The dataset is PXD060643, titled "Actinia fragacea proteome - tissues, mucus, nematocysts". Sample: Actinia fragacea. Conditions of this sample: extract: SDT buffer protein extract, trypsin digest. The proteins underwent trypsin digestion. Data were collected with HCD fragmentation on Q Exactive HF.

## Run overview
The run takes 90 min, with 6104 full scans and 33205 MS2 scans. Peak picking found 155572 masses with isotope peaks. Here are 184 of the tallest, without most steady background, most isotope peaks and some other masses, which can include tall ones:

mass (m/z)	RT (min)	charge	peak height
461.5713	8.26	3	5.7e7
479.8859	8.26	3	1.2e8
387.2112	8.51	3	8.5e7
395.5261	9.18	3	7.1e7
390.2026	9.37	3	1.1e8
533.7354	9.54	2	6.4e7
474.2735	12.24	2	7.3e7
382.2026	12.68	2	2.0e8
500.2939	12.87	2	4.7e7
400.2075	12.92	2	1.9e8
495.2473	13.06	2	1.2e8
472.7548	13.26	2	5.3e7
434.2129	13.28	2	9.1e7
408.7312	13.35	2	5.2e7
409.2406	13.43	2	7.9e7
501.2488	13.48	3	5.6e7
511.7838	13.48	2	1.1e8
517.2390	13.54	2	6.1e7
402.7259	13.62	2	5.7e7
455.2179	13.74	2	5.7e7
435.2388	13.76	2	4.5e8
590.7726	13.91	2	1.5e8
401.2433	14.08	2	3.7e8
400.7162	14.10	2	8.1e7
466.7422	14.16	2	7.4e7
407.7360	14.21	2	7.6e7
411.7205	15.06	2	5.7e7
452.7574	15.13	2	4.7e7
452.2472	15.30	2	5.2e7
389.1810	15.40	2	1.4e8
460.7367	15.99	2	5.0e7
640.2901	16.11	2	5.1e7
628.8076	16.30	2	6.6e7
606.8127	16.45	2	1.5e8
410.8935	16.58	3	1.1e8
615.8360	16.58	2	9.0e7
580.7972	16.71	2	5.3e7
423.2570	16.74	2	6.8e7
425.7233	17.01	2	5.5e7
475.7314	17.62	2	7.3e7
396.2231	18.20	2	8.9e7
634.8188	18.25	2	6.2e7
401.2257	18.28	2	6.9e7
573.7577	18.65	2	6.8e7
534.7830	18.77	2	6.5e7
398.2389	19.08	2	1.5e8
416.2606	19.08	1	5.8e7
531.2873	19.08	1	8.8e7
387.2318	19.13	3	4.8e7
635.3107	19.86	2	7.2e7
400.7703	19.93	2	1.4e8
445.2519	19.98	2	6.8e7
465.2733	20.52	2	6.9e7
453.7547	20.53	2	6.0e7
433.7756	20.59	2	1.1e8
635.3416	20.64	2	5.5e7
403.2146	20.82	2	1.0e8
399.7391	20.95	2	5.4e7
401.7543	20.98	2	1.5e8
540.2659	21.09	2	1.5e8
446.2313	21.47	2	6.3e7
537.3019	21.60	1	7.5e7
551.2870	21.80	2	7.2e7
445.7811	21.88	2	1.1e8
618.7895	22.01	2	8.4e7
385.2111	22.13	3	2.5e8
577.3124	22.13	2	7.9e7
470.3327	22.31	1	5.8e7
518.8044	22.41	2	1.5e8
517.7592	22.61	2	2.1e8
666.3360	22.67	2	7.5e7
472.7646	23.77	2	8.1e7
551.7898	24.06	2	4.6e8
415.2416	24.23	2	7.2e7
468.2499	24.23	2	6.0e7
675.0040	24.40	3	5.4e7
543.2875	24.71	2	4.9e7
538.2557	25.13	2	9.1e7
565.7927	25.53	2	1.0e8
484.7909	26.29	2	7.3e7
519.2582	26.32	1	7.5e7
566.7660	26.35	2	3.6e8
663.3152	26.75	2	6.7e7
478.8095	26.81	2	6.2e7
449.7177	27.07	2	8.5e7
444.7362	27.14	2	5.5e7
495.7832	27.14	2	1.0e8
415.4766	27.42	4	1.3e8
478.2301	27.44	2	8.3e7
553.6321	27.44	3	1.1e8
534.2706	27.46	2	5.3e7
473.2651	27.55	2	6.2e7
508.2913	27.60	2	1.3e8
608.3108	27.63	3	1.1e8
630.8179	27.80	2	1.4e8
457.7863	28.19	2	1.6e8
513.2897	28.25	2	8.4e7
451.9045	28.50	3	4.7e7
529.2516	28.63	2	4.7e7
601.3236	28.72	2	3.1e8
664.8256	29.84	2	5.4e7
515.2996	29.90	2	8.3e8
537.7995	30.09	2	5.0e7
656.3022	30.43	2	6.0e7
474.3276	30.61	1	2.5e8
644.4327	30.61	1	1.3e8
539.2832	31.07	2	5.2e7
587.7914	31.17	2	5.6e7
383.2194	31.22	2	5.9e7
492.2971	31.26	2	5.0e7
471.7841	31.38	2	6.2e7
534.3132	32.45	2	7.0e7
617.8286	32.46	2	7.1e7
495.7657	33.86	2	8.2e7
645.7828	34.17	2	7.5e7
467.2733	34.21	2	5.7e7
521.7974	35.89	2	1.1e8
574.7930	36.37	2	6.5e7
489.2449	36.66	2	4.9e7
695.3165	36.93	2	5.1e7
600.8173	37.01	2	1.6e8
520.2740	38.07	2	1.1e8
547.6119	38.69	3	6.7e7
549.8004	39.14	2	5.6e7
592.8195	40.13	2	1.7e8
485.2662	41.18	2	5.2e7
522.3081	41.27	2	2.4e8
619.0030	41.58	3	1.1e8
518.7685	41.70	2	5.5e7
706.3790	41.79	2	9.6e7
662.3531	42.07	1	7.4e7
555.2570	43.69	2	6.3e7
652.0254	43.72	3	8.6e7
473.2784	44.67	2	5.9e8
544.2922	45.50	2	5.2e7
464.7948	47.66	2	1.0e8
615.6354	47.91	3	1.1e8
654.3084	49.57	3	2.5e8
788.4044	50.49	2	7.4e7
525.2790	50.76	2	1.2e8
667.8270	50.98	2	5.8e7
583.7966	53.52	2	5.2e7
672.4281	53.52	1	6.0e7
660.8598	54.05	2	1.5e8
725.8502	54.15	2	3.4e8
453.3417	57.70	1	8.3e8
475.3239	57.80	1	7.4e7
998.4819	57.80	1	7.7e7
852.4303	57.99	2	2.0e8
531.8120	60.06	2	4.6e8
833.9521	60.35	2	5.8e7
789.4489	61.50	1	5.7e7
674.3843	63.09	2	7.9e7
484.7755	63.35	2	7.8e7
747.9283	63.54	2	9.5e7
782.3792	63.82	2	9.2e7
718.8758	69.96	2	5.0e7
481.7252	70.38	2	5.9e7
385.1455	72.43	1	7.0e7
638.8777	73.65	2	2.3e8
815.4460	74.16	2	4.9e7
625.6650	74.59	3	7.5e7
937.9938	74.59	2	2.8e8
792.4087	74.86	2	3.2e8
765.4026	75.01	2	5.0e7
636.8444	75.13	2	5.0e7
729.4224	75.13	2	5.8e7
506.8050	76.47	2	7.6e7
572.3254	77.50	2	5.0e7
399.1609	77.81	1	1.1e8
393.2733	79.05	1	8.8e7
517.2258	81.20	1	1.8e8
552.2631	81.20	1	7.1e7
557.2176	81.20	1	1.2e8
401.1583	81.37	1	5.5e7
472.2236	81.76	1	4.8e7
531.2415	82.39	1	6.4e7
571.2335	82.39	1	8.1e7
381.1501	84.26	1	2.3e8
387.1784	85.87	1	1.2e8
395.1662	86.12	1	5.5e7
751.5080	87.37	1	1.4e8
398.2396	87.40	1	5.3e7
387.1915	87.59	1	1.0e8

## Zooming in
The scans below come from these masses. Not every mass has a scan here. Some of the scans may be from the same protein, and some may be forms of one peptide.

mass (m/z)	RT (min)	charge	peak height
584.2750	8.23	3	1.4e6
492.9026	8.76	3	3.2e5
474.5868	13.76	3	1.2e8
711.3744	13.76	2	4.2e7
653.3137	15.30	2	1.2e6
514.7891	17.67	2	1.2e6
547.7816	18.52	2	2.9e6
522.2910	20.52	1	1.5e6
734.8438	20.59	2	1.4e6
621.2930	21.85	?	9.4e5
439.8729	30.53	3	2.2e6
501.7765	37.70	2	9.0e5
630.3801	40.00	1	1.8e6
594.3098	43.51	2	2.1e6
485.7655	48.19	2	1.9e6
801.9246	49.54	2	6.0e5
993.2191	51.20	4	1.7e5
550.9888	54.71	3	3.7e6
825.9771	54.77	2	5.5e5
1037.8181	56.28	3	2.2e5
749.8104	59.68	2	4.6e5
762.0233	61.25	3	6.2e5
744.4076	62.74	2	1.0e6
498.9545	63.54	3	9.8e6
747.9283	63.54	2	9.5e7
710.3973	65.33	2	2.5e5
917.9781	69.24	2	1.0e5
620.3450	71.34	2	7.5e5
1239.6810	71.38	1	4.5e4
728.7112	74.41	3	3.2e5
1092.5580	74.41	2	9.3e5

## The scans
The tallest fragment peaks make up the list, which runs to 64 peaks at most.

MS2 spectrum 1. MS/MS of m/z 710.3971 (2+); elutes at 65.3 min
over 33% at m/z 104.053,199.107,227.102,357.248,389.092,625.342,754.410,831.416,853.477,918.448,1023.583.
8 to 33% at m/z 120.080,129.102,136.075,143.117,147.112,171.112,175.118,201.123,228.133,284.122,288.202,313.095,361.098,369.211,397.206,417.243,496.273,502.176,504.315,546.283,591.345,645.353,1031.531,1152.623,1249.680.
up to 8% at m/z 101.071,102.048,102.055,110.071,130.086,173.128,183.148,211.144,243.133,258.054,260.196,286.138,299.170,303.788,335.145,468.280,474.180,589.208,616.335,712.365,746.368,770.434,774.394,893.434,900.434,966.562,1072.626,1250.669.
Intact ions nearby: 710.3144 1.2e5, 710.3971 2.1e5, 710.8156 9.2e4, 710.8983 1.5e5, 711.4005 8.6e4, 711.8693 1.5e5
Peak annotations: {"y1 +K": 147.112, "y2 +I": 260.196, "y3 +P": 357.248, "y4 +F": 504.315, "y5 +S": 591.345, "y6 +Y": 754.410, "y7 +V": 853.477, "y8 +I": 966.562, "y9 +G": 1023.583, "y10 +E": 1152.623, "y11 +P": 1249.680, "y11 2+": 625.342, "b2 +GI": 171.112, "b4 +PE": 397.206, "y1-H2O": 129.102, "y1-NH3": 130.086, "y11-H2O 2+": 616.335, "a2": 143.117, "a4": 369.211, "internal-PEG": 284.122, "internal-PEGIV": 496.273, "imm. E": 102.055, "imm. F": 120.080, "imm. Y": 136.075}
Peptide: GIPEGIVYSFPIK
Reliability: 99%
Source protein: Malate dehydrogenase (LOC116288374, A0A6P8HEL0, Actinia tenebrosa)

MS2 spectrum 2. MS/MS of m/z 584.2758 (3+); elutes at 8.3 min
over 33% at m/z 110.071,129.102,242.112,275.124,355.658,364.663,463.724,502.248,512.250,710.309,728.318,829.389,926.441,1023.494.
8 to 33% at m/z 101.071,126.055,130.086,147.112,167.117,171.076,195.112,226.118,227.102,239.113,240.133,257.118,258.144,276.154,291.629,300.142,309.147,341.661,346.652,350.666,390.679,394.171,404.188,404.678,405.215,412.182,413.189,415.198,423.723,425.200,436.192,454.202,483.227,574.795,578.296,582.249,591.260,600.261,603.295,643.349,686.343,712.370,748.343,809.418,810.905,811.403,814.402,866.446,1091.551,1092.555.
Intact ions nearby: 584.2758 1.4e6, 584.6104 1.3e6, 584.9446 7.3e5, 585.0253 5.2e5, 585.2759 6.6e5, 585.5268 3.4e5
Peak annotations: {"y1 +K": 147.112, "y2 +E": 276.154, "y4 +PE": 502.248, "y5 +T": 603.295, "y7 +PE": 829.389, "y7 2+": 415.198, "y8 +P": 926.441, "y8 2+": 463.724, "y9 +P": 1023.494, "y9 2+": 512.250, "b2 +HH": 275.124, "b3 +H": 412.182, "b4 2+ +T": 257.118, "b5 +S": 600.261, "b6 +Q": 728.318, "b6 2+": 364.663, "b7 2+ +P": 413.189, "y1-H2O": 129.102, "y1-NH3": 130.086, "y2-H2O": 258.144, "b3-H2O": 394.171, "b5-H2O": 582.249, "b5-H2O 2+": 291.629, "b6-H2O": 710.309, "b6-H2O 2+": 355.658, "b7-H2O 2+": 404.188, "b7-NH3 2+": 404.678, "internal-PP-CO": 167.117, "internal-PP": 195.112, "internal-QP": 226.118, "internal-PE": 227.102, "internal-HT": 239.113, "internal-PPET": 425.200, "internal-HTSQ": 454.202, "imm. Q": 101.071, "imm. H": 110.071}
Peptide: HHHTSQPPPETPEEK
Reliability: 99%
Source protein: Death-associated protein 1-like (LOC116287174, A0A6P8GZT7, Actinia tenebrosa)
Probably co-isolated: KSEGQKPQGPPGTAGGPR [z=3] - y8 712.370, y9 809.418, y10 866.446, y12 1091.551

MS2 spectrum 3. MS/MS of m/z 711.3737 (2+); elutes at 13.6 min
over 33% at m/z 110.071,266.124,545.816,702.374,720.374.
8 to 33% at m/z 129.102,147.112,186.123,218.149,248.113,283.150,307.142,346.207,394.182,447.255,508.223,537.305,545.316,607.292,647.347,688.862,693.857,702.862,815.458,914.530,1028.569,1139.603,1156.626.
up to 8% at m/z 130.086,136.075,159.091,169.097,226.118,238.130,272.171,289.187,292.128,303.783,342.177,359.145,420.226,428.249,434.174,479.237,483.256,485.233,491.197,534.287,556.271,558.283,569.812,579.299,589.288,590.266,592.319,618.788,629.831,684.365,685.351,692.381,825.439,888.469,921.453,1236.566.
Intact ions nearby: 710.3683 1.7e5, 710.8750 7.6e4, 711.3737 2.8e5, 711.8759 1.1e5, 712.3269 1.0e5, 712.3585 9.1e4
Peak annotations: {"y1 +K": 147.112, "y2 +A": 218.149, "y3 +A": 289.187, "y4 +G": 346.207, "y5 +T": 447.255, "y6 +S": 534.287, "y8 +PA": 702.374, "y9 +I": 815.458, "y10 +V": 914.530, "y11 +N": 1028.569, "y12 +Q": 1156.626, "y13 2+ +H": 647.347, "b3 +GAH": 266.124, "b4 +Q": 394.182, "b5 +N": 508.223, "b6 +V": 607.292, "b7 +I": 720.374, "b9 +PA": 888.469, "y1-H2O": 129.102, "y1-NH3": 130.086, "y8-H2O": 684.365, "y8-NH3": 685.351, "y12-NH3": 1139.603, "y12-H2O 2+": 569.812, "b3-H2O": 248.113, "b5-NH3": 491.197, "b6-NH3": 590.266, "b12-H2O 2+": 558.283, "a3": 238.130, "a6": 579.299, "a7": 692.381, "prec-NH3 2+": 702.862, "internal-PA": 169.097, "internal-QNV": 342.177, "internal-HQNV": 479.237, "internal-PASTGA": 485.233, "imm. H": 110.071}
Peptide: GAHQNVIPASTGAAK
Reliability: 99%
Source protein: Glyceraldehyde-3-phosphate dehydrogenase (LOC116300146, A0A6P8I9T7, Actinia tenebrosa)

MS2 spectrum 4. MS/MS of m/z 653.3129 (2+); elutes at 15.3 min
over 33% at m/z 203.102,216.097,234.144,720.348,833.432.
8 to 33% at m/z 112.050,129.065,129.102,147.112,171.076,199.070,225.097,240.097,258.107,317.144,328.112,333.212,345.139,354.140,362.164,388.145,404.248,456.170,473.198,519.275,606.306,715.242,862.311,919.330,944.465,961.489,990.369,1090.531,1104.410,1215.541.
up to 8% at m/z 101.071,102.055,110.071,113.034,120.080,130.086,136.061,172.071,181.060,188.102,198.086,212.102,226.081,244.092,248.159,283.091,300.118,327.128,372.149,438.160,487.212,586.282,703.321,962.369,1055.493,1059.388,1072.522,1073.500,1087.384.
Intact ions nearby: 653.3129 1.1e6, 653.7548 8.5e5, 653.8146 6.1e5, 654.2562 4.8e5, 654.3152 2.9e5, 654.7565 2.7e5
Peak annotations: {"y1 +K": 147.112, "y2 +S": 234.144, "y3 +V": 333.212, "y4 +A": 404.248, "y5 +D": 519.275, "y6 +S": 606.306, "y7 +N": 720.348, "y8 +L": 833.432, "y9 +Q": 961.489, "y10 +E": 1090.531, "b2 +TN": 216.097, "b3 +E": 345.139, "b4 +Q": 473.198, "b5 +L": 586.282, "y1-H2O": 129.102, "y1-NH3": 130.086, "y7-NH3": 703.321, "y9-NH3": 944.465, "y10-H2O": 1072.522, "y10-NH3": 1073.500, "b2-H2O": 198.086, "b2-NH3": 199.070, "b3-H2O": 327.128, "b3-NH3": 328.112, "b4-NH3": 456.170, "a2": 188.102, "a3": 317.144, "internal-NE-H2O": 226.081, "internal-EQ-H2O": 240.097, "internal-NE": 244.092, "internal-EQ": 258.107, "internal-NEQ-H2O": 354.140, "internal-NEQ": 372.149, "internal-NSDA": 388.145, "imm. Q": 101.071, "imm. E": 102.055}
Peptide: TNEQLNSDAVSK
Reliability: 99%
Source protein: peptidylprolyl isomerase (LOC116303842, A0A6P8ISL5, Actinia tenebrosa)

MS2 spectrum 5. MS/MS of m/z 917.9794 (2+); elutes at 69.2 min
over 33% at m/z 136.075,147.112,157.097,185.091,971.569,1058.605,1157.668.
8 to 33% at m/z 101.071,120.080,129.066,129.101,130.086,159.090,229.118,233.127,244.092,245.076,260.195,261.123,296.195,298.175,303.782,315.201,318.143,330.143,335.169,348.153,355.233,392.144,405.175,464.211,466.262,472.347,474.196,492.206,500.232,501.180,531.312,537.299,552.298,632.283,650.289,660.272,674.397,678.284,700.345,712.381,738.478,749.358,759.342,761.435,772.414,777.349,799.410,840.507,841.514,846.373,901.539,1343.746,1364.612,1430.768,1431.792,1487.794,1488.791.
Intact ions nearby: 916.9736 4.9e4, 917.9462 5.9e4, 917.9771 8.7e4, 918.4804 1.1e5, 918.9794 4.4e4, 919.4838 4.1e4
Peak annotations: {"y1 +K": 147.112, "y2 +I": 260.195, "y4 +LV": 472.347, "y6 +SD": 674.397, "y7 +S": 761.435, "y9 +PI": 971.569, "y10 +S": 1058.605, "y11 +V": 1157.668, "y12 +W": 1343.746, "y13 +S": 1430.768, "y14 +G": 1487.794, "b2 +SP": 185.091, "b3 +Y": 348.153, "b4 +G": 405.175, "b5 +S": 492.206, "b6 +W": 678.284, "b7 +V": 777.349, "y1-H2O": 129.101, "y1-NH3": 130.086, "b3-H2O": 330.143, "b5-H2O": 474.196, "b6-H2O": 660.272, "b7-H2O": 759.342, "b8-H2O": 846.373, "a2": 157.097, "a5": 464.211, "a6": 650.289, "a7": 749.358, "internal-DL": 229.118, "internal-PY-CO": 233.127, "internal-PY": 261.123, "internal-SPI": 298.175, "internal-PYG": 318.143, "internal-PISSD": 500.232, "imm. Y": 136.075, "imm. W": 159.090, "y14 13C": 1488.791}
Peptide: SPYGSWVSPISSDLVIK
Reliability: 99%
Source protein: Uncharacterized protein LOC116297910 (LOC116297910, A0A6P8I3Q6, Actinia tenebrosa)

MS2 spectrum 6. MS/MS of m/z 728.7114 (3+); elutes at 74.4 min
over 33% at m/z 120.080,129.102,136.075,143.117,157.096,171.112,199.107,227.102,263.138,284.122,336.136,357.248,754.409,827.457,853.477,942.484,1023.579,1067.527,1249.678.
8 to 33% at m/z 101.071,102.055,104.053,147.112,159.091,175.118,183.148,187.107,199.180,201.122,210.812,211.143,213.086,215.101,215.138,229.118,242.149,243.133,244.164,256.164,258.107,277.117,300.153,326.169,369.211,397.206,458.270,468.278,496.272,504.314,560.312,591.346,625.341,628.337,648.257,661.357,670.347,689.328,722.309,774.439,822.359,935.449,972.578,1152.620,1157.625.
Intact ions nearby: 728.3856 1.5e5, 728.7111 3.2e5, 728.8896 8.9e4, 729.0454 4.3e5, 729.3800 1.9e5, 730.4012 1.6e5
Relative to scan 1, this peptide measures about 764.33 Da heavier. Recurring here: that scan's y4, y5, y6, y7, y9, y10, y11 and y11 2+. Shifted by that mass: that scan's b2 to 935.449 (b10 here).
Peak annotations: {"y1 +K": 147.112, "y3 +PI": 357.248, "y4 +F": 504.314, "y5 +S": 591.346, "y6 +Y": 754.409, "y7 +V": 853.477, "y9 +GI": 1023.579, "y10 +E": 1152.620, "y11 +P": 1249.678, "y11 2+": 625.341, "b2 +GV": 157.096, "b3 +V": 256.164, "b9": 822.359, "b10 +I": 935.449, "a2": 129.102, "internal-PEG": 284.122, "internal-EGI": 300.153, "internal-GIPE": 397.206, "internal-PEGIV": 496.272, "imm. E": 102.055, "imm. F": 120.080, "imm. Y": 136.075}
Peptide: GVVSDGSYGIPEGIVYSFPIK
Reliability: 99%
Source protein: Malate dehydrogenase (LOC116288374, A0A6P8HEL0, Actinia tenebrosa)

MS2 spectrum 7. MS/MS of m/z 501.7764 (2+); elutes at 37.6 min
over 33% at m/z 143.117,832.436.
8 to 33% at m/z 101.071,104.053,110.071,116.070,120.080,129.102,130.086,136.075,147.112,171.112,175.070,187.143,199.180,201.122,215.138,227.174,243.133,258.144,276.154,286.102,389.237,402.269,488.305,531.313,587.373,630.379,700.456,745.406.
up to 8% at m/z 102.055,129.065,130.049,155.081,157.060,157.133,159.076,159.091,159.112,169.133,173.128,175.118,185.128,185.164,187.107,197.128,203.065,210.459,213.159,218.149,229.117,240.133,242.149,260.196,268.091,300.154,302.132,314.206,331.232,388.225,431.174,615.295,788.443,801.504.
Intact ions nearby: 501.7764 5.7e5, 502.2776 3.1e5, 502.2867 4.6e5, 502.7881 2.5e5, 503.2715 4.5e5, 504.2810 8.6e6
Peak annotations: {"y1 +K": 147.112, "y2 +A": 218.149, "y3 +L": 331.232, "y4 +A": 402.269, "y5 +E": 531.313, "y6 +V": 630.379, "y7 +D": 745.406, "y8 +S": 832.436, "b2 +GI": 171.112, "b3 +S": 258.144, "y1-H2O": 129.102, "y1-NH3": 130.086, "y2-NH3": 201.122, "y3-NH3": 314.206, "b3-H2O": 240.133, "a2": 143.117, "internal-VEA": 300.154, "internal-SDV": 302.132, "internal-SDVE": 431.174, "imm. E": 102.055}
Peptide: GISDVEALAK
Reliability: 99%
Source protein: Uncharacterized protein LOC116297910 (LOC116297910, A0A6P8I3Q6, Actinia tenebrosa)

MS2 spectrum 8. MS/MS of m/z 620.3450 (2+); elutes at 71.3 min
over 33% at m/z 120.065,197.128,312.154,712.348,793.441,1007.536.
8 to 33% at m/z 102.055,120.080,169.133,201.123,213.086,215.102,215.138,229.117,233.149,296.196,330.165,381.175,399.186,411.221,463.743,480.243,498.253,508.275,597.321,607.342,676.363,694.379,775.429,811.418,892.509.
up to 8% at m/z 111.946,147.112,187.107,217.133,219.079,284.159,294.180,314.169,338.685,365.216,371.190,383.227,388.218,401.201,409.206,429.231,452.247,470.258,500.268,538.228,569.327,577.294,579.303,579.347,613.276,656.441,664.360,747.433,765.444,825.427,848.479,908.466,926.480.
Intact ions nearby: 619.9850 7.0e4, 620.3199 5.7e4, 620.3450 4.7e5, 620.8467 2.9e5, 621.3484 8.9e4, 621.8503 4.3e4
Peak annotations: {"y1 +T": 120.065, "y2 +L": 233.149, "b2 +VP": 197.128, "b3 +V": 296.196, "b5 +PD": 508.275, "b6 +V": 607.342, "b7 +S": 694.379, "b8 +V": 793.441, "b9 +V": 892.509, "b10 +D": 1007.536, "y1-H2O": 102.055, "y2-H2O": 215.138, "y3-H2O": 330.165, "y4-H2O": 429.231, "y9-H2O": 926.480, "b7-H2O": 676.363, "b8-H2O": 775.429, "a2": 169.133, "a6": 579.347, "a8": 765.444, "internal-VS": 187.107, "internal-DL-CO": 201.123, "internal-PD": 213.086, "internal-DV": 215.102, "internal-DL": 229.117, "internal-PVP": 294.180, "internal-VPD": 312.154, "internal-VVD": 314.169, "internal-PDVS": 399.186, "internal-DVSV": 401.201, "internal-PVPD": 409.206, "internal-VPDV": 411.221, "internal-PDVSV": 498.253, "internal-PDVSVV": 597.321}
Peptide: VPVPDVSVVDLT
Reliability: 99%
Source protein: Glyceraldehyde-3-phosphate dehydrogenase (LOC116300146, A0A6P8I9T7, Actinia tenebrosa)

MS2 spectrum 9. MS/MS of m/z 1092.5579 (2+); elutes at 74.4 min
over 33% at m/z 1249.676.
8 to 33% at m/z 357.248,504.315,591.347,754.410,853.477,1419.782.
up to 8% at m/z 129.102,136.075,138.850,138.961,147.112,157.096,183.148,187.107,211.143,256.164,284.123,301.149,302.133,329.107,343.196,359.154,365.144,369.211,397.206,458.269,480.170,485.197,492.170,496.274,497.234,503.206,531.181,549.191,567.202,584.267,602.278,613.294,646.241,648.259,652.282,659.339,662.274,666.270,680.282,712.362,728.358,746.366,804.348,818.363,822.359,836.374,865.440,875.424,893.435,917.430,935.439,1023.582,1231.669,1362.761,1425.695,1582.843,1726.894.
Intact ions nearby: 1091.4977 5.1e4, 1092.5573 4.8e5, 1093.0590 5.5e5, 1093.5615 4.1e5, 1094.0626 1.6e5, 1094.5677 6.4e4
The same neutral mass as scan 6, at another charge and at about the same time. Shared peaks include scan 6's y1, y3, y4, y5, y6, y7, y9 and y11.
Peak annotations: {"y1 +K": 147.112, "y3 +PI": 357.248, "y4 +F": 504.315, "y5 +S": 591.347, "y6 +Y": 754.410, "y7 +V": 853.477, "y9 +GI": 1023.582, "y11 +PE": 1249.676, "y12 +I": 1362.761, "y13 +G": 1419.782, "y14 +Y": 1582.843, "y16 +GS": 1726.894, "b2 +GV": 157.096, "b3 +V": 256.164, "b4 +S": 343.196, "b7 +DGS": 602.278, "b9 +YG": 822.359, "b10 +I": 935.439, "y11-H2O": 1231.669, "b6-H2O": 497.234, "b7-H2O": 584.267, "b9-H2O": 804.348, "b10-H2O": 917.430, "a2": 129.102, "internal-IP-CO": 183.148, "internal-VS": 187.107, "internal-IP": 211.143, "internal-PEG": 284.123, "internal-VSD": 302.133, "internal-VSDG": 359.154, "internal-GSYG": 365.144, "internal-GIPE": 397.206, "internal-PEGIV": 496.274, "internal-PEGIVY": 659.339, "imm. Y": 136.075}
Peptide: GVVSDGSYGIPEGIVYSFPIK
Reliability: 99%
Source protein: Malate dehydrogenase (LOC116288374, A0A6P8HEL0, Actinia tenebrosa)

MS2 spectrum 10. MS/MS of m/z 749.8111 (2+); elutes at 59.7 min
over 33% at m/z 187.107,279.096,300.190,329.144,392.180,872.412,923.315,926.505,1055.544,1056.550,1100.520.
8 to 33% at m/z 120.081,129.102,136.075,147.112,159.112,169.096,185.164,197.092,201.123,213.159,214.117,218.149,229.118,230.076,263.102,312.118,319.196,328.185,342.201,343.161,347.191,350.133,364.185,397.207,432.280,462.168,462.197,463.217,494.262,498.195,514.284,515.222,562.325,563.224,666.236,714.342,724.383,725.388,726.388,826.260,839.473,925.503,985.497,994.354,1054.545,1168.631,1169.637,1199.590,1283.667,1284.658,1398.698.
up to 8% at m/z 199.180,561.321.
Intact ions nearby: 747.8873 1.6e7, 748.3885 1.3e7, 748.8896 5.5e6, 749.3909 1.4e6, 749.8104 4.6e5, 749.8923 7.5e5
Peak annotations: -
Peptide: no reliable match

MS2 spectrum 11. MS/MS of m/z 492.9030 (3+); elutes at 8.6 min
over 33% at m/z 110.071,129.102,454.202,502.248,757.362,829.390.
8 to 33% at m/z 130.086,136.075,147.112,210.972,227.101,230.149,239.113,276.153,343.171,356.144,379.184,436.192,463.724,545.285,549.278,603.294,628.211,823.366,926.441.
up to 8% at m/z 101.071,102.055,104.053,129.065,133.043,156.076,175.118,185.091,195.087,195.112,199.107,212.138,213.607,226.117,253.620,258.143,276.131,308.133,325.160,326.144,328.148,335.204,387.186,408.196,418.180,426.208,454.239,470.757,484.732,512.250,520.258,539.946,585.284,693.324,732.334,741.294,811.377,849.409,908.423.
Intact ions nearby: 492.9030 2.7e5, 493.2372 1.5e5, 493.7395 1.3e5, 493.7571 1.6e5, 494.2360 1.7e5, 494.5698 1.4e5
Relative to scan 2, the neutral mass is about 274.12 Da lighter. Shared peaks include that scan's y1, y2, y4, y5, y7, y8, y8 2+ and y9 2+. Moved by the same mass, divided by the ion's charge: that scan's b5 to 326.144 (b3 here), b6 to 454.202 (b4 here), b7 2+ to 276.131 (b5 2+ here).
Peak annotations: {"y1 +K": 147.112, "y2 +E": 276.153, "y4 +PE": 502.248, "y5 +T": 603.294, "y6 +E": 732.334, "y7 +P": 829.390, "y8 +P": 926.441, "y8 2+": 463.724, "y9 2+ +P": 512.250, "b2 +HT": 239.113, "b3 +S": 326.144, "b4 +Q": 454.202, "b5 2+ +P": 276.131, "y1-H2O": 129.102, "y1-NH3": 130.086, "y2-H2O": 258.143, "y3-H2O": 387.186, "y5-H2O": 585.284, "y7-H2O": 811.377, "y8-H2O": 908.423, "b3-H2O": 308.133, "b4-H2O": 436.192, "a4": 426.208, "internal-PP": 195.112, "internal-TP": 199.107, "internal-QP": 226.117, "internal-PE": 227.101, "internal-PET": 328.148, "internal-PEE": 356.144, "imm. Q": 101.071, "imm. E": 102.055, "imm. H": 110.071}
Peptide: HTSQPPPETPEEK
Reliability: 99%
Source protein: Death-associated protein 1-like (LOC116287174, A0A6P8GZT7, Actinia tenebrosa)

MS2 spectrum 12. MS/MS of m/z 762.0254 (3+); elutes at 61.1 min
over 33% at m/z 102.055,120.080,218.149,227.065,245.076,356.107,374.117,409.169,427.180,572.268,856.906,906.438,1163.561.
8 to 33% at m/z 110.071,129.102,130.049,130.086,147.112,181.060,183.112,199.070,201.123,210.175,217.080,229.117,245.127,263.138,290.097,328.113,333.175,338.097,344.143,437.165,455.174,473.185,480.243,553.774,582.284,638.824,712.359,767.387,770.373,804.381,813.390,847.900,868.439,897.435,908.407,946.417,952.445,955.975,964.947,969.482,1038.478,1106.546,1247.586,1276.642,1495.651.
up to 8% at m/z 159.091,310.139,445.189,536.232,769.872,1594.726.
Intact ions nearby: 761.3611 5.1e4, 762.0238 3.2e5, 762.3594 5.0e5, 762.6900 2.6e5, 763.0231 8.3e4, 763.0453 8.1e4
Peak annotations: {"y1 +K": 147.112, "y2 +A": 218.149, "y3 +D": 333.175, "y4 +F": 480.243, "y7 +SSI": 767.387, "y8 +T": 868.439, "y9 +T": 969.482, "y10 +H": 1106.546, "y10 2+": 553.774, "y11 +G": 1163.561, "y11 2+": 582.284, "y12 +I": 1276.642, "y12 2+": 638.824, "y13 2+ +F": 712.359, "y14 2+ +D": 769.872, "y15 2+ +S": 813.390, "y16 2+ +S": 856.906, "y17 2+ +V": 906.438, "y18 2+ +V": 955.975, "b2 +ED": 245.076, "b3 +E": 374.117, "b4 +V": 473.185, "y1-H2O": 129.102, "y1-NH3": 130.086, "y2-NH3": 201.123, "y15-H2O 2+": 804.381, "y16-H2O 2+": 847.900, "y17-H2O 2+": 897.435, "b2-H2O": 227.065, "b3-H2O": 356.107, "b4-H2O": 455.174, "a1": 102.055, "a2": 217.080, "a4": 445.189, "internal-EV": 229.117, "internal-SSD": 290.097, "internal-DEV": 344.143, "internal-SSDF": 437.165, "imm. H": 110.071, "imm. F": 120.080, "y14 2+ 13C": 770.373}
Peptide: EDEVVSSDFIGHTTSSIFDAK
Reliability: 99%
Source protein: Glyceraldehyde-3-phosphate dehydrogenase (LOC116300146, A0A6P8I9T7, Actinia tenebrosa)

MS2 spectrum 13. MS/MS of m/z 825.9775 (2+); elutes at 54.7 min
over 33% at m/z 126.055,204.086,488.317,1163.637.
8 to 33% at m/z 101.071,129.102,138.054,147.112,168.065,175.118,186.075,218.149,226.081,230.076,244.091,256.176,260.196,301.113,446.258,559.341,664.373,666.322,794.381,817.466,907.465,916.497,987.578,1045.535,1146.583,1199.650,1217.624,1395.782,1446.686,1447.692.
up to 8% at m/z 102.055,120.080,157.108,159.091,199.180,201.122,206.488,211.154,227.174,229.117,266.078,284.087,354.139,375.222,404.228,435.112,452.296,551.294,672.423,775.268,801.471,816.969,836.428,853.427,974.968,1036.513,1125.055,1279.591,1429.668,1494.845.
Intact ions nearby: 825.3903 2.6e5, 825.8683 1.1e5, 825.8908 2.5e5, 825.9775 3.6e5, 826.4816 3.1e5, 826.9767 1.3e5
Peak annotations: {"y1 +R": 175.118, "y4 +LTV": 488.317, "y7 +VVD": 801.471, "y9 +VS": 987.578, "y11 +PD": 1199.650, "y13 +PV": 1395.782, "y14 +V": 1494.845, "b2 +RV": 256.176, "b4 +PV": 452.296, "b6 +PD": 664.373, "b11": 1163.637, "y1-H2O": 157.108, "prec-H2O 2+": 816.969, "prec-NH3 2+": 817.466}
Peptide: RVPVPDVSVVDLTVR
Reliability: 99%
Source protein: Glyceraldehyde-3-phosphate dehydrogenase (LOC116300146, A0A6P8I9T7, Actinia tenebrosa)

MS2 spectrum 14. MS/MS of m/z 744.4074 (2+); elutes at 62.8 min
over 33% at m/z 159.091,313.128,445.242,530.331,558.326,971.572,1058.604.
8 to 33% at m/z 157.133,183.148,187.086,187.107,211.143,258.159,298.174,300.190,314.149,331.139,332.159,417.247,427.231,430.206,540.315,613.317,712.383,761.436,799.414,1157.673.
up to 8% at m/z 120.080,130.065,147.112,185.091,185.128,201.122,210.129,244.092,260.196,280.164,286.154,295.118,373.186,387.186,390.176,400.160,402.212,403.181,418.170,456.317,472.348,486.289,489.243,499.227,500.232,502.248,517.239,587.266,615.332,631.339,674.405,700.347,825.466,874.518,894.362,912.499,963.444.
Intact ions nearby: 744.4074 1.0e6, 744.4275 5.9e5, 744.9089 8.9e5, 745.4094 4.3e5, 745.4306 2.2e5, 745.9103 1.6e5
Compared with scan 5, the neutral mass is about 347.14 Da lighter. The peaks in common include scan 5's y1, y2, y4, y6, y7, y9, y10 and y11. Moved by the same mass: that scan's b6 to 331.139 (b3 here), b7 to 430.206 (b4 here).
Peak annotations: {"y1 +K": 147.112, "y2 +I": 260.196, "y4 +LV": 472.348, "y6 +SD": 674.405, "y7 +S": 761.436, "y8 +I": 874.518, "y9 +P": 971.572, "y9 2+": 486.289, "y10 +S": 1058.604, "y11 +V": 1157.673, "b3 +GSW": 331.139, "b4 +V": 430.206, "b5 +S": 517.239, "b3-H2O": 313.128, "b5-H2O": 499.227, "a4": 402.212, "a5": 489.243, "internal-SPI-H2O": 280.164, "internal-SPI": 298.174, "internal-SWV": 373.186, "internal-ISSD": 403.181, "internal-PISSD": 500.232, "internal-PISSDL": 613.317, "imm. W": 159.091}
Peptide: GSWVSPISSDLVIK
Reliability: 99%
Source protein: Uncharacterized protein LOC116297910 (LOC116297910, A0A6P8I3Q6, Actinia tenebrosa)

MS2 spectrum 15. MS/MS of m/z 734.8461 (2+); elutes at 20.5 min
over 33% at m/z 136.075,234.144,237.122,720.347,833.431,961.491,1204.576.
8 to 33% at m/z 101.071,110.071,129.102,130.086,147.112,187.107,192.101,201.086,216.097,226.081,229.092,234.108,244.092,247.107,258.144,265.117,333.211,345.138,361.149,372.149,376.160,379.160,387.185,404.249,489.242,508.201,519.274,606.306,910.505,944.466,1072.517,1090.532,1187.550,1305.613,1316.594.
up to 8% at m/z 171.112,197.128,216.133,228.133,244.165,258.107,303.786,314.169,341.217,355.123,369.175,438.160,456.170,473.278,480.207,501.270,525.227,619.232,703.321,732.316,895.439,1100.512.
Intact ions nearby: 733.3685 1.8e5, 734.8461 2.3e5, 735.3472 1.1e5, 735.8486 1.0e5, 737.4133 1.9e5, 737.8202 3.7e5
Against scan 4, this peptide measures about 163.07 Da heavier. The peaks in common include that scan's y3, y4, y5, y6, y7, y8, y9 and y10. Moved by the same mass: scan 4's b2 to 379.160 (b3 here), b3 to 508.201 (b4 here).
Peak annotations: {"y1 +K": 147.112, "y2 +S": 234.144, "y3 +V": 333.211, "y4 +A": 404.249, "y5 +D": 519.274, "y6 +S": 606.306, "y7 +N": 720.347, "y8 +L": 833.431, "y9 +Q": 961.491, "y10 +E": 1090.532, "y11 +N": 1204.576, "y12 +T": 1305.613, "b2 +YT": 265.117, "b3 +N": 379.160, "b4 +E": 508.201, "y1-H2O": 129.102, "y1-NH3": 130.086, "y2-H2O": 216.133, "y5-H2O": 501.270, "y7-NH3": 703.321, "y9-NH3": 944.466, "y10-H2O": 1072.517, "y11-NH3": 1187.550, "b2-H2O": 247.107, "b3-H2O": 361.149, "b5-NH3": 619.232, "b6-NH3": 732.316, "a2": 237.122, "a4": 480.207, "internal-AV": 171.112, "internal-VS": 187.107, "internal-TN": 216.097, "internal-NE-H2O": 226.081, "internal-LN": 228.133, "internal-NE": 244.092, "internal-EQ": 258.107, "internal-AVS": 258.144, "internal-TNE": 345.138, "internal-NEQ": 372.149, "imm. Q": 101.071, "imm. Y": 136.075}
Peptide: YTNEQLNSDAVSK
Reliability: 99%
Source protein: peptidylprolyl isomerase (LOC116303842, A0A6P8ISL5, Actinia tenebrosa)

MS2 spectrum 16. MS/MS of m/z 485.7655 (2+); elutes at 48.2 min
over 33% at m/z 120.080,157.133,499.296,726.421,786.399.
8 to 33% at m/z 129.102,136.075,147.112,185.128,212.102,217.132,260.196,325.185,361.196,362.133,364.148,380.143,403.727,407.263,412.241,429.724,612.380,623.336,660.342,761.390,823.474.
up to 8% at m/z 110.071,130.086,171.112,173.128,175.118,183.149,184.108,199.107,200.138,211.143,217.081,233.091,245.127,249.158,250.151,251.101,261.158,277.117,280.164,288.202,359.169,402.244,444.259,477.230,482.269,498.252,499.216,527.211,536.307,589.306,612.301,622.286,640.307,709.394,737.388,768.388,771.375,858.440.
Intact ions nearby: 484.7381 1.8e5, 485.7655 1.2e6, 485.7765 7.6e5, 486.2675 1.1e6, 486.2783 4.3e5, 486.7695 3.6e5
Peak annotations: {"y1 +K": 147.112, "y2 +L": 260.196, "y3 +F": 407.263, "y4 +E": 536.307, "y5 +S": 623.336, "y6 +Y": 786.399, "b2 +AI": 185.128, "y1-H2O": 129.102, "y1-NH3": 130.086, "y6-H2O": 768.388, "a2": 157.133, "internal-YSE-H2O": 362.133, "internal-SEF": 364.148, "internal-YSE": 380.143, "internal-SEFL": 477.230, "internal-YSEF": 527.211, "imm. F": 120.080, "imm. Y": 136.075}
Peptide: AIYSEFLK
Reliability: 99%
Source protein: Myosin-2 essential light chain-like (LOC116306524, A0A6P8J4P7, Actinia tenebrosa)

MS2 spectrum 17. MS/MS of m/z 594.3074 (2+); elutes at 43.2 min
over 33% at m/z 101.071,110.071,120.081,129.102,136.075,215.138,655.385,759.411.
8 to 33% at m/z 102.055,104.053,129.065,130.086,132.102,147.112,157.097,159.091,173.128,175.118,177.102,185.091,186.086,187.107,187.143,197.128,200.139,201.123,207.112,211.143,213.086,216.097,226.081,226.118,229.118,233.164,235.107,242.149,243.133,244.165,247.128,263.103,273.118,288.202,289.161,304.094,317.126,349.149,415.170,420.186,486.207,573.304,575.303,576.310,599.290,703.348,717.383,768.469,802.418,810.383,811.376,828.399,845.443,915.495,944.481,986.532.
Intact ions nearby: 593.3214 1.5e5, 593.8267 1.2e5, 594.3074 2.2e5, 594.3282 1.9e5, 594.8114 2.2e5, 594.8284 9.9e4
Peak annotations: {"y1 +R": 175.118, "y2 +N": 289.161, "y5 +LWD": 703.348, "y6 +V": 802.418, "y7 +I": 915.495, "b3 +SGQ": 273.118, "imm. Q": 101.071, "imm. W": 159.091}
Peptide: SGQIVLWDNR
Reliability: 65%
Source protein: Cytoplasmic dynein 1 intermediate chain 2-like (LOC116300080, A0A6P8IDY1, Actinia tenebrosa), if the peptide is right

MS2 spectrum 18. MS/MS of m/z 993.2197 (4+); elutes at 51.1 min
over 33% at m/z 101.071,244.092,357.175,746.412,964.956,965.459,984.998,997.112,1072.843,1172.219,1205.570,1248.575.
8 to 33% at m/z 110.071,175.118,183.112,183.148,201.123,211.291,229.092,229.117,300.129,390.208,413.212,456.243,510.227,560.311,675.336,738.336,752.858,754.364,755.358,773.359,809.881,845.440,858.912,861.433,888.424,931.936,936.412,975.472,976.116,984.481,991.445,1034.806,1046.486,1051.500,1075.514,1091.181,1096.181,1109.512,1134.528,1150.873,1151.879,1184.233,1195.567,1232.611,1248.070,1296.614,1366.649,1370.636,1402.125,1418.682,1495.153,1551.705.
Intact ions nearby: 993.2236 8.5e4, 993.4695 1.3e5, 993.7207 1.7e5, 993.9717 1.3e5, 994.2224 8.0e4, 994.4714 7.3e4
Peak annotations: {"y1 +R": 175.118, "y8": 861.433, "y10 +TM(ox)": 1109.512, "y13 +GTV": 1366.649, "y16 2+ +VNH": 858.912, "y18 2+ +PD": 964.956, "y19 2+ +Y": 1046.486, "y23 2+": 1248.070, "y26 2+ +GNH": 1402.125, "y27 2+ +W": 1495.153, "y27 3+": 997.112, "y28 2+ +I": 1551.705, "y28 3+": 1034.806, "y30 3+ +AI": 1096.181, "y32 3+ +NN": 1172.219, "b2 +ID": 229.117, "b3 +Q": 357.175, "b4 +V": 456.243, "b7 +NNA": 755.358, "y9-NH3": 991.445, "y22-H2O 2+": 1195.567, "b7-NH3": 738.336, "b14-NH3 2+": 773.359, "a2": 201.123, "internal-NNA": 300.129, "internal-NNAI": 413.212, "imm. Q": 101.071, "imm. H": 110.071, "y18 2+ 13C": 965.459, "y23 2+ 13C": 1248.575}
Peptide: IDQVNNAIIWGNHSSTQYPDVNHGTVTM(ox)NGSEVSIR
Reliability: 90%
Source protein: Malate dehydrogenase (LOC116288374, A0A6P8HEL0, Actinia tenebrosa)

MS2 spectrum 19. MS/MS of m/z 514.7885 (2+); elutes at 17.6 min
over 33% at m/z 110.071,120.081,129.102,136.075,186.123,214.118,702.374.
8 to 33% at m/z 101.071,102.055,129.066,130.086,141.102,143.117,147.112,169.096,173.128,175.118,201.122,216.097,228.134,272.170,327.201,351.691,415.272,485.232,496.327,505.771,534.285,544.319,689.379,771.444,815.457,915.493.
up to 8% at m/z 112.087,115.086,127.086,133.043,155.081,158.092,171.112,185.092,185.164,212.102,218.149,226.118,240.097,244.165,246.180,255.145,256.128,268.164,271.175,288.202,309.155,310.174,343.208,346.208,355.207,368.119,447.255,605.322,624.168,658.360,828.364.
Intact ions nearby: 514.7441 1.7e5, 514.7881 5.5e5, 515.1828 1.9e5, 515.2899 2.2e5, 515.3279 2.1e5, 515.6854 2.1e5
Against scan 3, the neutral mass is about 393.17 Da lighter. Recurring here: that scan's y1, y2, y4, y5, y6, y8 and y9. Shifted by that mass: scan 3's b6 to 214.118 (b2 here), b7 to 327.201 (b3 here).
Peak annotations: {"y1 +K": 147.112, "y2 +A": 218.149, "y4 +GA": 346.208, "y5 +T": 447.255, "y6 +S": 534.285, "y7 +A": 605.322, "y8 +P": 702.374, "y8 2+": 351.691, "y9 +I": 815.457, "b2 +NV": 214.118, "b3 +I": 327.201, "y1-H2O": 129.102, "y1-NH3": 130.086, "y2-NH3": 201.122, "y3-H2O": 271.175, "b3-NH3": 310.174, "a2": 186.123, "internal-GA-CO": 101.071, "internal-GA": 129.066, "internal-PA-CO": 141.102, "internal-PA": 169.096, "internal-PAS": 256.128, "internal-PASTGA": 485.232}
Peptide: NVIPASTGAAK
Reliability: 99%
Source protein: Glyceraldehyde-3-phosphate dehydrogenase (LOC116300146, A0A6P8I9T7, Actinia tenebrosa)

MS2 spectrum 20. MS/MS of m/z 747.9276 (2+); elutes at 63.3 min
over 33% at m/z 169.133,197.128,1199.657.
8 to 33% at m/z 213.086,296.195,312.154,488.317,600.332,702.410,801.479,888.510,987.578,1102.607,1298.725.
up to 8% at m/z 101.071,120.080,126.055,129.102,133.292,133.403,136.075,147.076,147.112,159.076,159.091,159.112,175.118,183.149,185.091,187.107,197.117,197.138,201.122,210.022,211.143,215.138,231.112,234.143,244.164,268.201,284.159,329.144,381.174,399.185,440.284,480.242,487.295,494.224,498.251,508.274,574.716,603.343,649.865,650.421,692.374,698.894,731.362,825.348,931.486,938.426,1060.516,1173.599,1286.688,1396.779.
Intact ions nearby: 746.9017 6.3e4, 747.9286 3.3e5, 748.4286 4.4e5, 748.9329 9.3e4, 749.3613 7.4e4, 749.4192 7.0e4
Compared with scan 13, the neutral mass is about 156.10 Da lighter. Shared peaks include that scan's y1, y4, y7, y9 and y11. Moved by the same mass: that scan's b4 to 296.195 (b3 here), b6 to 508.274 (b5 here).
Peak annotations: {"y1 +R": 175.118, "y4 +LTV": 488.317, "y5 +D": 603.343, "y6 +V": 702.410, "y7 +V": 801.479, "y8 +S": 888.510, "y9 +V": 987.578, "y10 +D": 1102.607, "y11 +P": 1199.657, "y11 2+": 600.332, "y12 +V": 1298.725, "y12 2+": 649.865, "b2 +VP": 197.128, "b3 +V": 296.195, "b5 +PD": 508.274, "a2": 169.133, "a3": 268.201, "internal-VS-CO": 159.112, "internal-PD-CO": 185.091, "internal-VS": 187.107, "internal-TV": 201.122, "internal-PD": 213.086, "internal-LT": 215.138, "internal-VPD": 312.154, "internal-PDVS": 399.185, "internal-PDVSV": 498.251}
Peptide: VPVPDVSVVDLTVR
Reliability: 99%
Source protein: Glyceraldehyde-3-phosphate dehydrogenase (LOC116300146, A0A6P8I9T7, Actinia tenebrosa)

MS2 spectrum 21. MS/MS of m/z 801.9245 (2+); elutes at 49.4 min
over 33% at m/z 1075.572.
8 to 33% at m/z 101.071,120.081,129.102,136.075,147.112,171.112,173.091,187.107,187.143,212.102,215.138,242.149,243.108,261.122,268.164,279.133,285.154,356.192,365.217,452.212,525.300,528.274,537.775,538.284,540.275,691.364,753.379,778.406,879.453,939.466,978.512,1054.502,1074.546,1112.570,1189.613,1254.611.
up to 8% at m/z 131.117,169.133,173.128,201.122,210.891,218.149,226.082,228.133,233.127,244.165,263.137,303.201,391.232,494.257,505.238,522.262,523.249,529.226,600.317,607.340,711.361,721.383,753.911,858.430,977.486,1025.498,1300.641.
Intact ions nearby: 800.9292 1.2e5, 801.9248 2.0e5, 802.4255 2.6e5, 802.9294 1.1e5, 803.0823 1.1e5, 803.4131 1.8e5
Peak annotations: {"y1 +K": 147.112, "y2 +A": 218.149, "y3 +F": 365.217, "y4 +E": 494.257, "y5 +L": 607.340, "y6 +N": 721.383, "y7 +G": 778.406, "y8 +T": 879.453, "y9 +V": 978.512, "y10 +P": 1075.572, "y10 2+": 538.284, "y11 +N": 1189.613, "b2 +AT": 173.091, "b5 +IQN": 528.274, "y1-H2O": 129.102, "y2-NH3": 201.122, "y12-NH3": 1300.641, "b3-H2O": 268.164, "internal-TI-CO": 187.143, "internal-NP": 212.102, "internal-TI": 215.138, "internal-NL": 228.133, "internal-IQ": 242.149, "internal-QN": 243.108, "internal-GNL": 285.154, "internal-IQN": 356.192, "imm. Q": 101.071, "imm. F": 120.081}
Peptide: ATIQNPVTGNLEFAK
Reliability: 99%
Source protein: procollagen-proline 4-dioxygenase (LOC116299395, A0A6P8I5R4, Actinia tenebrosa)

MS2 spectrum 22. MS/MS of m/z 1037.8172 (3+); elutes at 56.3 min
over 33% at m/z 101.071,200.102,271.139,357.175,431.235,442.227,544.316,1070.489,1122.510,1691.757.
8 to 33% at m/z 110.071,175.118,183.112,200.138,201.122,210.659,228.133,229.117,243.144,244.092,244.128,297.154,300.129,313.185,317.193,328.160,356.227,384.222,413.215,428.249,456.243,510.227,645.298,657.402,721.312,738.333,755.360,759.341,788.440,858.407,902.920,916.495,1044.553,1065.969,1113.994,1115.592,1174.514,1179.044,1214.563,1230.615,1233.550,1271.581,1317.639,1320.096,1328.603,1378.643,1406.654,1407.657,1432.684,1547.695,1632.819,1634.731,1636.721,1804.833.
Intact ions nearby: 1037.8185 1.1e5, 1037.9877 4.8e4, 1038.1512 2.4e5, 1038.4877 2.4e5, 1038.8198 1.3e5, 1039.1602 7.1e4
Relative to scan 18, the neutral mass is about 858.42 Da lighter. The peaks in common include scan 18's b2, b3, b4 and b7. Shifted by that mass, divided by the ion's charge: scan 18's y28 2+ to 1122.510 (y20 2+ here).
Peak annotations: {"y6": 645.298, "y7 +N": 759.341, "y8 +V": 858.407, "y10 +PD": 1070.489, "y11 +Y": 1233.550, "y15": 1636.721, "y19 2+": 1065.969, "y20 2+ +I": 1122.510, "y21 2+ +I": 1179.044, "y22 2+ +A": 1214.563, "y23 2+ +N": 1271.581, "y24 2+ +N": 1328.603, "b2 +ID": 229.117, "b3 +Q": 357.175, "b4 +V": 456.243, "b7 +NNA": 755.360, "y20-NH3 2+": 1113.994, "y24-NH3 2+": 1320.096, "b7-NH3": 738.333, "a2": 201.122, "a4": 428.249, "internal-NNA": 300.129, "internal-VNN": 328.160, "internal-NNAI": 413.215, "imm. Q": 101.071, "imm. H": 110.071}
Peptide: IDQVNNAIIWGNHSSTQYPDVNHGTVTM
Reliability: 99%
Source protein: Malate dehydrogenase (LOC116288374, A0A6P8HEL0, Actinia tenebrosa)

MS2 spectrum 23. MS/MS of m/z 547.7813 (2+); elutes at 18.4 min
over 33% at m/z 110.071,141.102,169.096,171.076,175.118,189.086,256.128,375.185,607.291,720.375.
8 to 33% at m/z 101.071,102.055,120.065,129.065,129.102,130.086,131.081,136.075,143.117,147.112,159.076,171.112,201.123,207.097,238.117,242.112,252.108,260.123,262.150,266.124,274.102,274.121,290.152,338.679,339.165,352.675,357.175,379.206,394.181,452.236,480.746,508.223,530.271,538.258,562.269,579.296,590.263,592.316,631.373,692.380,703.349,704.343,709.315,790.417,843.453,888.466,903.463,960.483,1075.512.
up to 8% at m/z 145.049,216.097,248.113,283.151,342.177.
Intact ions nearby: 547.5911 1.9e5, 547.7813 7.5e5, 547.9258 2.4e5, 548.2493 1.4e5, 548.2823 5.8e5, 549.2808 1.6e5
Relative to scan 3, this peptide measures about 327.18 Da lighter. The peaks in common include scan 3's b3, b4, b5, b6, b7 and b9. Moved by the same mass: scan 3's y5 to 120.065 (y1 here), y6 to 207.097 (y2 here), y8 to 375.185 (y4 here).
Peak annotations: {"y1 +T": 120.065, "y2 +S": 207.097, "y4 +PA": 375.185, "b2 +GA": 129.065, "b3 +H": 266.124, "b4 +Q": 394.181, "b5 +N": 508.223, "b6 +V": 607.291, "b7 +I": 720.375, "b9 +PA": 888.466, "y1-H2O": 102.055, "y2-H2O": 189.086, "y3-H2O": 260.123, "y4-H2O": 357.175, "b3-H2O": 248.113, "b6-NH3": 590.263, "b7-NH3": 703.349, "a2": 101.071, "a6": 579.296, "a7": 692.380, "internal-AS-CO": 131.081, "internal-PA-CO": 141.102, "internal-AS": 159.076, "internal-PA": 169.096, "internal-PAS-H2O": 238.117, "internal-PAS": 256.128, "internal-QNV": 342.177, "imm. H": 110.071}
Peptide: GAHQNVIPAST
Reliability: 99%
Source protein: Glyceraldehyde-3-phosphate dehydrogenase (LOC116300146, A0A6P8I9T7, Actinia tenebrosa)

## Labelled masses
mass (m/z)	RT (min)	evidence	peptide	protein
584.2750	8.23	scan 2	HHHTSQPPPETPEEK	Death-associated protein 1-like (A0A6P8GZT7)
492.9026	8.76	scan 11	HTSQPPPETPEEK	Death-associated protein 1-like (A0A6P8GZT7)
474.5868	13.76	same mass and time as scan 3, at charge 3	GAHQNVIPASTGAAK	Glyceraldehyde-3-phosphate dehydrogenase (A0A6P8I9T7)
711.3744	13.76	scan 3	GAHQNVIPASTGAAK	Glyceraldehyde-3-phosphate dehydrogenase (A0A6P8I9T7)
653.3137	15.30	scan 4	TNEQLNSDAVSK	peptidylprolyl isomerase (A0A6P8ISL5)
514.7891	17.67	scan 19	NVIPASTGAAK	Glyceraldehyde-3-phosphate dehydrogenase (A0A6P8I9T7)
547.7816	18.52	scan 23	GAHQNVIPAST	Glyceraldehyde-3-phosphate dehydrogenase (A0A6P8I9T7)
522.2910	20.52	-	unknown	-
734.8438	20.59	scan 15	YTNEQLNSDAVSK	peptidylprolyl isomerase (A0A6P8ISL5)
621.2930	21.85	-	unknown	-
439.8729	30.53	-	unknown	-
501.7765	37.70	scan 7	GISDVEALAK	Uncharacterized protein LOC116297910 (A0A6P8I3Q6)
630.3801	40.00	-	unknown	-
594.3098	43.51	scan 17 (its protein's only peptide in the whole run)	SGQIVLWDNR (uncertain)	Cytoplasmic dynein 1 intermediate chain 2-like (A0A6P8IDY1), if the peptide is right (rests on one peptide)
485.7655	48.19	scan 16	AIYSEFLK	Myosin-2 essential light chain-like (A0A6P8J4P7)
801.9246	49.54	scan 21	ATIQNPVTGNLEFAK	procollagen-proline 4-dioxygenase (A0A6P8I5R4)
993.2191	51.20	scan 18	IDQVNNAIIWGNHSSTQYPDVNHGTVTM(ox)NGSEVSIR	Malate dehydrogenase (A0A6P8HEL0)
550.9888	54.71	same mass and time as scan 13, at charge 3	RVPVPDVSVVDLTVR	Glyceraldehyde-3-phosphate dehydrogenase (A0A6P8I9T7)
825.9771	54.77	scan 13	RVPVPDVSVVDLTVR	Glyceraldehyde-3-phosphate dehydrogenase (A0A6P8I9T7)
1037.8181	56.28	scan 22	IDQVNNAIIWGNHSSTQYPDVNHGTVTM	Malate dehydrogenase (A0A6P8HEL0)
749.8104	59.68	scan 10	unknown	-
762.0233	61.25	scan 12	EDEVVSSDFIGHTTSSIFDAK	Glyceraldehyde-3-phosphate dehydrogenase (A0A6P8I9T7)
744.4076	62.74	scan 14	GSWVSPISSDLVIK	Uncharacterized protein LOC116297910 (A0A6P8I3Q6)
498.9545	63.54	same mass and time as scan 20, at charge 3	VPVPDVSVVDLTVR	Glyceraldehyde-3-phosphate dehydrogenase (A0A6P8I9T7)
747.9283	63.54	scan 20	VPVPDVSVVDLTVR	Glyceraldehyde-3-phosphate dehydrogenase (A0A6P8I9T7)
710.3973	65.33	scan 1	GIPEGIVYSFPIK	Malate dehydrogenase (A0A6P8HEL0)
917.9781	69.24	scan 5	SPYGSWVSPISSDLVIK	Uncharacterized protein LOC116297910 (A0A6P8I3Q6)
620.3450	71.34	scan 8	VPVPDVSVVDLT	Glyceraldehyde-3-phosphate dehydrogenase (A0A6P8I9T7)
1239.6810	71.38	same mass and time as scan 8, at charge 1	VPVPDVSVVDLT	Glyceraldehyde-3-phosphate dehydrogenase (A0A6P8I9T7)
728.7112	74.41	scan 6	GVVSDGSYGIPEGIVYSFPIK	Malate dehydrogenase (A0A6P8HEL0)
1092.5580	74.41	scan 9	GVVSDGSYGIPEGIVYSFPIK	Malate dehydrogenase (A0A6P8HEL0)

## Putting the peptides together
- Scans 1, 6, 9, 18 and 22: 4 peptides of Malate dehydrogenase (LOC116288374, A0A6P8HEL0, Actinia tenebrosa). These scans cover residues 175-210 and 270-290 of its 333 residues.
- Scans 2 and 11: 2 peptides of Death-associated protein 1-like (LOC116287174, A0A6P8GZT7, Actinia tenebrosa). These scans cover residues 29-43 of its 111 residues.
- Scans 3, 8, 12, 13, 19, 20 and 23: 7 peptides of Glyceraldehyde-3-phosphate dehydrogenase (LOC116300146, A0A6P8I9T7, Actinia tenebrosa). These scans cover residues 200-214, 233-247 and 278-298 of its 335 residues.
- Scans 4 and 15: 2 peptides of peptidylprolyl isomerase (LOC116303842, A0A6P8ISL5, Actinia tenebrosa). These scans cover residues 10-22 of its 235 residues.
- Scans 5, 7 and 14: 3 peptides of Uncharacterized protein LOC116297910 (LOC116297910, A0A6P8I3Q6, Actinia tenebrosa). These scans cover residues 6-22 and 525-534 of its 654 residues.